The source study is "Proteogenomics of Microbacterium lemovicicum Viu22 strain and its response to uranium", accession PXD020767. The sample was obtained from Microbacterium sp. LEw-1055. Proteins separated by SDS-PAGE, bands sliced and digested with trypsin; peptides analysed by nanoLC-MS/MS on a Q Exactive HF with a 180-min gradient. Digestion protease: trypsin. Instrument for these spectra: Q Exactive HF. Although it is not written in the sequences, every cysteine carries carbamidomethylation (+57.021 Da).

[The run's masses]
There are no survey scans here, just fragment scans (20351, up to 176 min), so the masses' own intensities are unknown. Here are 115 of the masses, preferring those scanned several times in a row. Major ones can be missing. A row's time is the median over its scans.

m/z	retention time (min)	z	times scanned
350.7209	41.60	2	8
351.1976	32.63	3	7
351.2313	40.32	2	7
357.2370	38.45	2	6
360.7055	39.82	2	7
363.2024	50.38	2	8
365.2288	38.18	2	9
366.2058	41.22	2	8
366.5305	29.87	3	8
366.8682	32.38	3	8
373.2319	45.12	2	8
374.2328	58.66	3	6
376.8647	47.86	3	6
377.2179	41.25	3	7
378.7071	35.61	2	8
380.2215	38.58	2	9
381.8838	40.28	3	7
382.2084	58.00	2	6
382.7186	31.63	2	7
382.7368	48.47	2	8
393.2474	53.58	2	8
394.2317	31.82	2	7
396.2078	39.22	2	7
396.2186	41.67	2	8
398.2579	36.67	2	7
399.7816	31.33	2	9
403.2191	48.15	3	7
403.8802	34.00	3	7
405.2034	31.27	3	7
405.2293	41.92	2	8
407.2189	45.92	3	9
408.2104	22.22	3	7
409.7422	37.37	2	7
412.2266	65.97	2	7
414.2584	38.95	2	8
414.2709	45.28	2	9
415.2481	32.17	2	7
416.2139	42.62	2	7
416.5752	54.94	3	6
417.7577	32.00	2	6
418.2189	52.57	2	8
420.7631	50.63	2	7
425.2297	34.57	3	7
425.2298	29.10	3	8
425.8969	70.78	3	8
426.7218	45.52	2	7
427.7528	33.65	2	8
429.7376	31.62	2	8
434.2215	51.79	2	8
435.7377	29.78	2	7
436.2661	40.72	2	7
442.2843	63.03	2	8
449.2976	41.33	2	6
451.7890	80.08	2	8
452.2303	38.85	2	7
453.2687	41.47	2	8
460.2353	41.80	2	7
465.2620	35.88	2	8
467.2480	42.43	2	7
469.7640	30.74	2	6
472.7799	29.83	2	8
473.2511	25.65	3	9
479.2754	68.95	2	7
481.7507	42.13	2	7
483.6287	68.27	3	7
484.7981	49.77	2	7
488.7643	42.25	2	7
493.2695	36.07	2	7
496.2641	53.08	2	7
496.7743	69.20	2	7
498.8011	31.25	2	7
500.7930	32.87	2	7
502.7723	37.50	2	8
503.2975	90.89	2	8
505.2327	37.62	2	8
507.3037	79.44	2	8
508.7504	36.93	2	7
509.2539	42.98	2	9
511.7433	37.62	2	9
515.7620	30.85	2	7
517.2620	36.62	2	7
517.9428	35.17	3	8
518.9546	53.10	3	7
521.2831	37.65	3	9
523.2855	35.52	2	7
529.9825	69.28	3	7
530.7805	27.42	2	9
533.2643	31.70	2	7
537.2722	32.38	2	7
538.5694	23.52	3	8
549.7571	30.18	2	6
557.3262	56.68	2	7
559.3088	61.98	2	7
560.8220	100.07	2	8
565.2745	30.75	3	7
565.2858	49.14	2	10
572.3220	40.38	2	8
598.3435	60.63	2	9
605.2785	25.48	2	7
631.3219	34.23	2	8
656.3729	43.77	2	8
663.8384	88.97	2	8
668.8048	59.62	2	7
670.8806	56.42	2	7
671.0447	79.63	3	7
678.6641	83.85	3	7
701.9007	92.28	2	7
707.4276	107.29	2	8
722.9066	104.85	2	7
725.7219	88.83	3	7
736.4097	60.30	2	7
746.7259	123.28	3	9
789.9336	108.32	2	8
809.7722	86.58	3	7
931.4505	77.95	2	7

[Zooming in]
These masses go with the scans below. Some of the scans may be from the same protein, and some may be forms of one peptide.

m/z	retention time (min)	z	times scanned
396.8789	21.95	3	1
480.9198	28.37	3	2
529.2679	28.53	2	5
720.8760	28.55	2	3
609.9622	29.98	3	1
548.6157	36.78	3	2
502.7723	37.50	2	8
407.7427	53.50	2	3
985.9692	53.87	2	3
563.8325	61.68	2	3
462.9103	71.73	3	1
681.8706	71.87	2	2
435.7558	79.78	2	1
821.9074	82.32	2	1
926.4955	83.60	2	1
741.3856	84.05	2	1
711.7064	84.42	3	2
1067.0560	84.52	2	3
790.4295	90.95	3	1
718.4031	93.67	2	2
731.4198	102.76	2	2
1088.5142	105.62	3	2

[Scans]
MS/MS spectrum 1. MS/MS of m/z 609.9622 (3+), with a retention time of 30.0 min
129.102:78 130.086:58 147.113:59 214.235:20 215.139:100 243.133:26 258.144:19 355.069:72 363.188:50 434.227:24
Peptide: LEDDVHRAEVTEASEK
ID confidence: fairly high
Competing matches: none in contention
Source protein: a variant or close relative of Trigger factor (tig, A0AAD3X5Z6, Microbacterium maritypicum)
Fragment annotation: 129.102 (y1-H2O), 130.086 (y1-NH3), 147.113 (y1), 215.139 (a2), 243.133 (b2), 258.144 (y2-H2O), 363.188 (y3), 434.227 (y4)

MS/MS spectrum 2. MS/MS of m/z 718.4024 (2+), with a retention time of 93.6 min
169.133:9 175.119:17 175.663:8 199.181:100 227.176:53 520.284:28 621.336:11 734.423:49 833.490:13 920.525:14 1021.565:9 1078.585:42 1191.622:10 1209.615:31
Peptide: ILMGTSVLTPTFR
ID confidence: high
Competing matches: none in contention
Fragment annotation: 175.119 (y1), 199.181 (a2), 227.176 (b2), 520.284 (y4), 621.336 (y5), 734.423 (y6), 833.490 (y7), 920.525 (y8), 1021.565 (y9), 1078.585 (y10), 1191.622 (y11-H2O), 1209.615 (y11)

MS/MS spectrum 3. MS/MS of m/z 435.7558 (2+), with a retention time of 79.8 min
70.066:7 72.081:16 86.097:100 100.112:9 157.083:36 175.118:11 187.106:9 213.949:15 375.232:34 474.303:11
Peptide: (-17.03)-QTALVSLR
ID confidence: fairly high
Competing matches: none in contention
Source protein: F0F1 ATP synthase subunit B (NMQ05_10740, A0ACD4B1V9, Microbacterium maritypicum)
Fragment annotation: 72.081 (immonium V), 86.097 (immonium L/I), 175.118 (y1), 187.106 (internal VS), 375.232 (y3), 474.303 (y4)

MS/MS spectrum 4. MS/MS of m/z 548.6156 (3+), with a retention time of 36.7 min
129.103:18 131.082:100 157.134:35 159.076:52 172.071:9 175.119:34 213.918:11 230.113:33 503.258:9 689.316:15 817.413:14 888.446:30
Peptide: SAAIEGNIAKADEAQR
ID confidence: fairly high
Competing matches: none in contention
Source protein: a variant or close relative of F0F1 ATP synthase subunit B (NMQ05_10740, A0ACD4B1V9, Microbacterium maritypicum)
Fragment annotation: 131.082 (a2), 159.076 (b2), 172.071 (internal GN), 175.119 (y1), 230.113 (b3), 503.258 (y4), 689.316 (y6), 817.413 (y7), 888.446 (y8)

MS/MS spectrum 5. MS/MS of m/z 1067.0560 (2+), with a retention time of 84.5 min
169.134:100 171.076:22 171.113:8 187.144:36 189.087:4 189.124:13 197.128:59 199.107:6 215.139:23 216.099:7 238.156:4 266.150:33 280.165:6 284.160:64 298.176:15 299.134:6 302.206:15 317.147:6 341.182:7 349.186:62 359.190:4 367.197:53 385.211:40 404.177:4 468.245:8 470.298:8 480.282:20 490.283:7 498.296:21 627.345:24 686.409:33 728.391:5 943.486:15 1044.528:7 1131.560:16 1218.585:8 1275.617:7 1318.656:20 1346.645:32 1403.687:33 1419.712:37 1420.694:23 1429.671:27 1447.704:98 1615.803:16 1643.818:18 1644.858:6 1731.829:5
Peptide: LRDLETTNTSSGATPVSTIGL
ID confidence: high
Competing matches: none in contention
Fragment annotation: 171.113 (y2-H2O), 189.124 (y2), 216.099 (internal SGA), 266.150 (internal PVS-H2O), 280.165 (internal TPV-H2O), 284.160 (internal PVS), 298.176 (internal TPV), 299.134 (internal TTN-H2O), 302.206 (y3), 317.147 (internal TTN), 359.190 (internal STIG), 404.177 (internal TNTS), 490.283 (y5), 498.296 (b4), 627.345 (b5), 686.409 (y7), 728.391 (b6), 943.486 (b8), 1044.528 (b9), 1131.560 (b10), 1218.585 (b11), 1275.617 (b12), 1318.656 (a13), 1346.645 (b13), 1419.712 (a14), 1429.671 (b14-H2O), 1447.704 (b14), 1643.818 (b16)

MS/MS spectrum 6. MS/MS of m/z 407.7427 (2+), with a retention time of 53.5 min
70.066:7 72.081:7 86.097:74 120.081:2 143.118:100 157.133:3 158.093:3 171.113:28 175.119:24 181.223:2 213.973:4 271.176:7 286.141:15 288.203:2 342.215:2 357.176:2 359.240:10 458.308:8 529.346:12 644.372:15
Peptide: GLDAVALR
ID confidence: high
Competing matches: none in contention
Fragment annotation: 72.081 (immonium V), 86.097 (immonium L/I), 143.118 (a2), 158.093 (y1-NH3), 171.113 (b2), 175.119 (y1), 271.176 (y2-NH3), 286.141 (b3), 288.203 (y2), 342.215 (y3-NH3), 357.176 (b4), 359.240 (y3), 458.308 (y4), 529.346 (y5), 644.372 (y6)

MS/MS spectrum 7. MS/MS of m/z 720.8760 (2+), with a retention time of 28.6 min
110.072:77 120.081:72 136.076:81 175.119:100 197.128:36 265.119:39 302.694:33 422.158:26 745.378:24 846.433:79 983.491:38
Peptide: LTATAHTQIEAER
ID confidence: medium
Competing matches: ITATAHTQIEAER (very low)
These differ only by I and L, which have the same mass.
Source protein: F0F1 ATP synthase subunit B (NMQ05_10740, A0ACD4B1V9, Microbacterium maritypicum)
Fragment annotation for the leading candidate: 110.072 (immonium H), 175.119 (y1), 197.128 (b2-H2O), 745.378 (y6), 846.433 (y7), 983.491 (y8)

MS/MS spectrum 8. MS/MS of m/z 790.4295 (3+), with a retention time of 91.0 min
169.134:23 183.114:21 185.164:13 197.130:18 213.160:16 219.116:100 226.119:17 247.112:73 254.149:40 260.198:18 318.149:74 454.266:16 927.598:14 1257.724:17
Peptide: M(+15.99)VAPVLDEIQSENPEKITVLK
ID confidence: fairly high
Competing matches: none in contention
Fragment annotation: 169.134 (internal PV-CO), 183.114 (b2-CH4SO), 185.164 (internal VL-CO), 197.130 (internal PV), 213.160 (internal VL), 219.116 (a2), 247.112 (b2), 254.149 (b3-CH4SO), 260.198 (y2), 318.149 (b3), 927.598 (y8), 1257.724 (y11)

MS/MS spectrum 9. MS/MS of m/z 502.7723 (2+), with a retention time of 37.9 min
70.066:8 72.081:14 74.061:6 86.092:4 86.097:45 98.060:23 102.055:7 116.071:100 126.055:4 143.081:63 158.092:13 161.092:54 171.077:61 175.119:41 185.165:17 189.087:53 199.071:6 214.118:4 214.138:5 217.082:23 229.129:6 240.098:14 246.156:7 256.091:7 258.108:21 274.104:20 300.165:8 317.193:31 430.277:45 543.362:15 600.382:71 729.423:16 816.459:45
Peptide: STSEGLIAAR
ID confidence: high
Competing matches: none in contention
Fragment annotation: 74.061 (immonium T), 86.097 (immonium L/I), 102.055 (immonium E), 143.081 (internal AA), 158.092 (y1-NH3), 161.092 (a2), 171.077 (b2-H2O), 175.119 (y1), 189.087 (b2), 199.071 (internal SE-H2O), 217.082 (internal SE), 229.129 (y2-NH3), 246.156 (y2), 256.091 (internal SEG-H2O), 258.108 (b3-H2O), 274.104 (internal SEG), 300.165 (y3-NH3), 317.193 (y3), 430.277 (y4), 543.362 (y5), 600.382 (y6), 729.423 (y7), 816.459 (y8)

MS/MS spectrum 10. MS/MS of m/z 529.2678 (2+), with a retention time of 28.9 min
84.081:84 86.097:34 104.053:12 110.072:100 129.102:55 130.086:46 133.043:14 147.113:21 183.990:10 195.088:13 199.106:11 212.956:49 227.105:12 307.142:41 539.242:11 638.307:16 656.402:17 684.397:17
Peptide: HGNVMVICK
ID confidence: high
Competing matches: none in contention
Fragment annotation: 84.081 (immonium K-NH3), 86.097 (immonium L/I), 104.053 (immonium M), 110.072 (immonium H), 129.102 (y1-H2O), 130.086 (y1-NH3), 133.043 (immonium C(cam)), 147.113 (y1), 195.088 (b2), 307.142 (y2), 539.242 (b5), 638.307 (b6)

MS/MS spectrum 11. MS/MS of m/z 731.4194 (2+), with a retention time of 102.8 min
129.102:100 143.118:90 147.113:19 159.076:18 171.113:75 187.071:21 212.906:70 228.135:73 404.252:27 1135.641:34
Peptide: GLGVGEVGYLITGVK
ID confidence: fairly high
Competing matches: none in contention
Source protein: Elongation factor 4 (lepA, A0AAJ5VDQ4, Microbacterium maritypicum)
Fragment annotation: 129.102 (y1-H2O), 143.118 (a2), 147.113 (y1), 159.076 (internal TG), 171.113 (b2), 187.071 (internal GE), 228.135 (b3), 404.252 (y4), 1135.641 (y11)

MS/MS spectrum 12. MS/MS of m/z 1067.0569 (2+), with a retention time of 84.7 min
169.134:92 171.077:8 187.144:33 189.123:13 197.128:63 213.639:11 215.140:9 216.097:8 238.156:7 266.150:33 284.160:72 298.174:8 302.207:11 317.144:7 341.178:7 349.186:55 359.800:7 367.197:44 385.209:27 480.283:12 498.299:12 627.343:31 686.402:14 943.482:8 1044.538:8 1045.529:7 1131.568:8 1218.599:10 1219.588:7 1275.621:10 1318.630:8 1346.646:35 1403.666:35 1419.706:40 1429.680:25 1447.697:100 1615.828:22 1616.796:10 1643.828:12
The same precursor as scan 5 and at about the same time. The peaks in common include scan 5's b11, b12, b13, b14, b16, y2, y3 and y7.
Peptide: LRDLETTNTSSGATPVSTIGL
ID confidence: high
Competing matches: none in contention
Fragment annotation: 189.123 (y2), 216.097 (internal SGA), 266.150 (internal PVS-H2O), 284.160 (internal PVS), 298.174 (internal TPV), 302.207 (y3), 317.144 (internal TTN), 385.209 (internal TPVS), 498.299 (b4), 627.343 (b5), 686.402 (y7), 943.482 (b8), 1044.538 (b9), 1131.568 (b10), 1218.599 (b11), 1275.621 (b12), 1346.646 (b13), 1419.706 (a14), 1429.680 (b14-H2O), 1447.697 (b14), 1615.828 (a16), 1643.828 (b16)

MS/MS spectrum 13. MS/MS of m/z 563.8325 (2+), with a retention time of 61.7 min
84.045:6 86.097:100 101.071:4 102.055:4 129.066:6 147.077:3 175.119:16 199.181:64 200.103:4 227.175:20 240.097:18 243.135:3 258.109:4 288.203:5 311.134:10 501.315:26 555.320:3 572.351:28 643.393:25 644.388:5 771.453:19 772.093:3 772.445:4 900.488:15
Peptide: LLEQAAGGVLR
ID confidence: high
Competing matches: none in contention
Fragment annotation: 84.045 (immonium E-H2O), 86.097 (immonium L/I), 101.071 (immonium Q), 102.055 (immonium E), 129.066 (internal AG), 175.119 (y1), 199.181 (a2), 200.103 (internal QA), 227.175 (b2), 240.097 (internal EQ-H2O), 243.135 (internal LE), 258.109 (internal EQ), 288.203 (y2), 501.315 (y5), 555.320 (b5), 572.351 (y6), 643.393 (y7), 771.453 (y8), 900.488 (y9)

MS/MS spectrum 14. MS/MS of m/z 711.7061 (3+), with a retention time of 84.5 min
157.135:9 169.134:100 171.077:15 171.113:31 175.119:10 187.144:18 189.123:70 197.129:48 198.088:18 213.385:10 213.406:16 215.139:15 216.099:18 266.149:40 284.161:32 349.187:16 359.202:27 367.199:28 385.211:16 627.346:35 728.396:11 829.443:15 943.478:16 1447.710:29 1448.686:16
The same neutral mass as scan 5, in a different charge state and at about the same time. Shared peaks include scan 5's b5, b6, b8, b14 and y2.
Peptide: LRDLETTNTSSGATPVSTIGL
ID confidence: fairly high
Competing matches: none in contention
Fragment annotation: 171.113 (y2-H2O), 189.123 (y2), 198.088 (internal SGA-H2O), 216.099 (internal SGA), 266.149 (internal PVS-H2O), 284.161 (internal PVS), 385.211 (internal TPVS), 627.346 (b5), 728.396 (b6), 829.443 (b7), 943.478 (b8), 1447.710 (b14)

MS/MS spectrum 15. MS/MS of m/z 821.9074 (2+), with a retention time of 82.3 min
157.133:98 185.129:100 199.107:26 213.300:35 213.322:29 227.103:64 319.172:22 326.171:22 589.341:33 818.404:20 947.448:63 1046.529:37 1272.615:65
Peptide: ALADPEVEGGDFLGPR
ID confidence: fairly high
Competing matches: none in contention
Fragment annotation: 157.133 (a2), 185.129 (b2), 199.107 (internal PE-CO), 227.103 (internal PE), 326.171 (internal PEV), 589.341 (y5), 818.404 (y8), 947.448 (y9), 1046.529 (y10), 1272.615 (y12)

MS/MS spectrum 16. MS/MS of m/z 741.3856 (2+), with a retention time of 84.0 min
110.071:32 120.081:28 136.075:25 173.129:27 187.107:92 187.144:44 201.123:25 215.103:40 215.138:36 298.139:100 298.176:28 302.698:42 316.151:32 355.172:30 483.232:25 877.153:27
Peptide: DVTITLDLQGAHQA
ID confidence: fairly high
Competing matches: none in contention
Fragment annotation: 110.071 (immonium H), 173.129 (internal VT-CO), 187.107 (a2), 187.144 (internal TI-CO), 201.123 (internal VT), 215.103 (b2), 215.138 (internal TI), 298.139 (b3-H2O), 316.151 (b3), 355.172 (y3), 483.232 (y5)

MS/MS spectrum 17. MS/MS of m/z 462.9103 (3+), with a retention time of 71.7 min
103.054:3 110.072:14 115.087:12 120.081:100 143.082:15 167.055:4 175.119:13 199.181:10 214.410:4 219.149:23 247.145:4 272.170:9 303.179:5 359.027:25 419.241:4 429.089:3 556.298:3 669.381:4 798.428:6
Peptide: FVAAAEELHFPR
ID confidence: high
Competing matches: none in contention
Fragment annotation: 110.072 (immonium H), 115.087 (internal AA-CO), 120.081 (immonium F), 143.082 (internal AA), 175.119 (y1), 219.149 (a2), 247.145 (b2), 272.170 (y2), 419.241 (y3), 556.298 (y4), 669.381 (y5), 798.428 (y6)

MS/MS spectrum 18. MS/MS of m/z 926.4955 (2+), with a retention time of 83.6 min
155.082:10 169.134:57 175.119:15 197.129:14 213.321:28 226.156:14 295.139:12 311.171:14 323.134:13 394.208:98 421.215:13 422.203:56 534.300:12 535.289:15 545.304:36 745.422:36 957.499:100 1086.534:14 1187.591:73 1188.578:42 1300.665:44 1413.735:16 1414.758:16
Peptide: QGGPVLLTEPDSLPSSVR
ID confidence: fairly high
Competing matches: none in contention
Fragment annotation: 155.082 (internal GP), 169.134 (internal PV-CO), 175.119 (y1), 197.129 (internal PV), 311.171 (internal GGPV), 323.134 (b4-NH3), 421.215 (b5-H2O), 422.203 (b5-NH3), 534.300 (b6-H2O), 535.289 (b6-NH3), 545.304 (y5), 745.422 (y7), 957.499 (y9), 1086.534 (y10), 1187.591 (y11), 1300.665 (y12)

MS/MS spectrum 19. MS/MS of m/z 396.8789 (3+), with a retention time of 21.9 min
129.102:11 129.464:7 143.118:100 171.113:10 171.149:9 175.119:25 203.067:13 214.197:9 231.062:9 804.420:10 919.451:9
Peptide: AVVDDDTAVKR
ID confidence: fairly high
Competing matches: none in contention
Fragment annotation: 143.118 (a2), 171.113 (b2), 175.119 (y1), 203.067 (internal DD-CO), 231.062 (internal DD), 804.420 (y7), 919.451 (y8)

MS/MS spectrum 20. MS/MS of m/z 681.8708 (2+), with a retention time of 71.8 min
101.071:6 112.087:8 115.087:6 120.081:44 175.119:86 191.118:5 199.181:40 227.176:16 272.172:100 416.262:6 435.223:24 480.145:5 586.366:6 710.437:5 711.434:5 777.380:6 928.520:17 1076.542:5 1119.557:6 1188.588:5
Peptide: no confident match

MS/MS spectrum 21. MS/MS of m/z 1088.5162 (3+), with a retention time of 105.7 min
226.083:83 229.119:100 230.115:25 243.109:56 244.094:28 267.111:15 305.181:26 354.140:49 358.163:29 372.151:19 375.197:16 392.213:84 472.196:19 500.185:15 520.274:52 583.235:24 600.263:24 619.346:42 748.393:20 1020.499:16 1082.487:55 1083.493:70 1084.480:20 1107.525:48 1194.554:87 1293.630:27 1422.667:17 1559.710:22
Peptide: not identified

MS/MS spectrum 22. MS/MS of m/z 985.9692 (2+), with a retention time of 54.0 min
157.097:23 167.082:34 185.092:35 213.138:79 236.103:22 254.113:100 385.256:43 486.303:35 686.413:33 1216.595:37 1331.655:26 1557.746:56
Peptide: AAPSSPEDASEQDTVTPLR
ID confidence: fairly high
Competing matches: none in contention
Fragment annotation: 157.097 (internal PS-CO), 167.082 (internal PS-H2O), 185.092 (internal PS), 385.256 (y3), 486.303 (y4), 686.413 (y6), 1216.595 (y11), 1331.655 (y12), 1557.746 (y14)

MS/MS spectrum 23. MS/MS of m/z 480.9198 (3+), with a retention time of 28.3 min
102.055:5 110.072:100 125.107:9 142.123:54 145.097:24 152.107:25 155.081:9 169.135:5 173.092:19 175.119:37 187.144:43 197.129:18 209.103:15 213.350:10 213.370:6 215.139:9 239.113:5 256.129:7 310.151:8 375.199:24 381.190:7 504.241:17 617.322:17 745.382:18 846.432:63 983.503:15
Peptide: LTATAHTQIEAER
ID confidence: fairly high
Competing matches: ITATAHTQIEAER (very low)
These differ only by I and L, which have the same mass.
Source protein: F0F1 ATP synthase subunit B (NMQ05_10740, A0ACD4B1V9, Microbacterium maritypicum)
Fragment annotation for the leading candidate: 102.055 (immonium E), 110.072 (immonium H), 145.097 (internal TA-CO), 155.081 (internal TA-H2O), 173.092 (internal TA), 175.119 (y1), 187.144 (a2), 197.129 (b2-H2O), 209.103 (internal AH), 215.139 (b2), 239.113 (internal HT), 310.151 (internal TAH), 375.199 (y3), 381.190 (internal ATAH), 504.241 (y4), 617.322 (y5), 745.382 (y6), 846.432 (y7)

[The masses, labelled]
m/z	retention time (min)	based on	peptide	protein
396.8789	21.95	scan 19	AVVDDDTAVKR	-
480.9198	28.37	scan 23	LTATAHTQIEAER	F0F1 ATP synthase subunit B (A0ACD4B1V9)
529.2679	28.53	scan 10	HGNVMVICK	-
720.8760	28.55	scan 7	LTATAHTQIEAER (I or L uncertain)	F0F1 ATP synthase subunit B (A0ACD4B1V9)
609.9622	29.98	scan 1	LEDDVHRAEVTEASEK	a variant or close relative of tig
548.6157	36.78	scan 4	SAAIEGNIAKADEAQR	a variant or close relative of F0F1 ATP synthase subunit B (A0ACD4B1V9)
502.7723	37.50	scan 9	STSEGLIAAR	-
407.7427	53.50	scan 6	GLDAVALR	-
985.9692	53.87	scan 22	AAPSSPEDASEQDTVTPLR	-
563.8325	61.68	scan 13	LLEQAAGGVLR	-
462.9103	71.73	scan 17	FVAAAEELHFPR	-
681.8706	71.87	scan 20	no label	-
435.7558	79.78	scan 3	(-17.03)-QTALVSLR	F0F1 ATP synthase subunit B (A0ACD4B1V9)
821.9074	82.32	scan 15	ALADPEVEGGDFLGPR	-
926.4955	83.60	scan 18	QGGPVLLTEPDSLPSSVR	-
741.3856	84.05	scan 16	DVTITLDLQGAHQA	-
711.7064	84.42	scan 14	LRDLETTNTSSGATPVSTIGL	-
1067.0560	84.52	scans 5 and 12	LRDLETTNTSSGATPVSTIGL	-
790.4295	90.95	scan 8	M(+15.99)VAPVLDEIQSENPEKITVLK	-
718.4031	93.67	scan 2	ILMGTSVLTPTFR	-
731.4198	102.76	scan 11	GLGVGEVGYLITGVK	lepA
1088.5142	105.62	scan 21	no label	-

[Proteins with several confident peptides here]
- Scans 3, 4, 7 and 23: 3 peptides of F0F1 ATP synthase subunit B (NMQ05_10740, A0ACD4B1V9, Microbacterium maritypicum) or of its close relatives.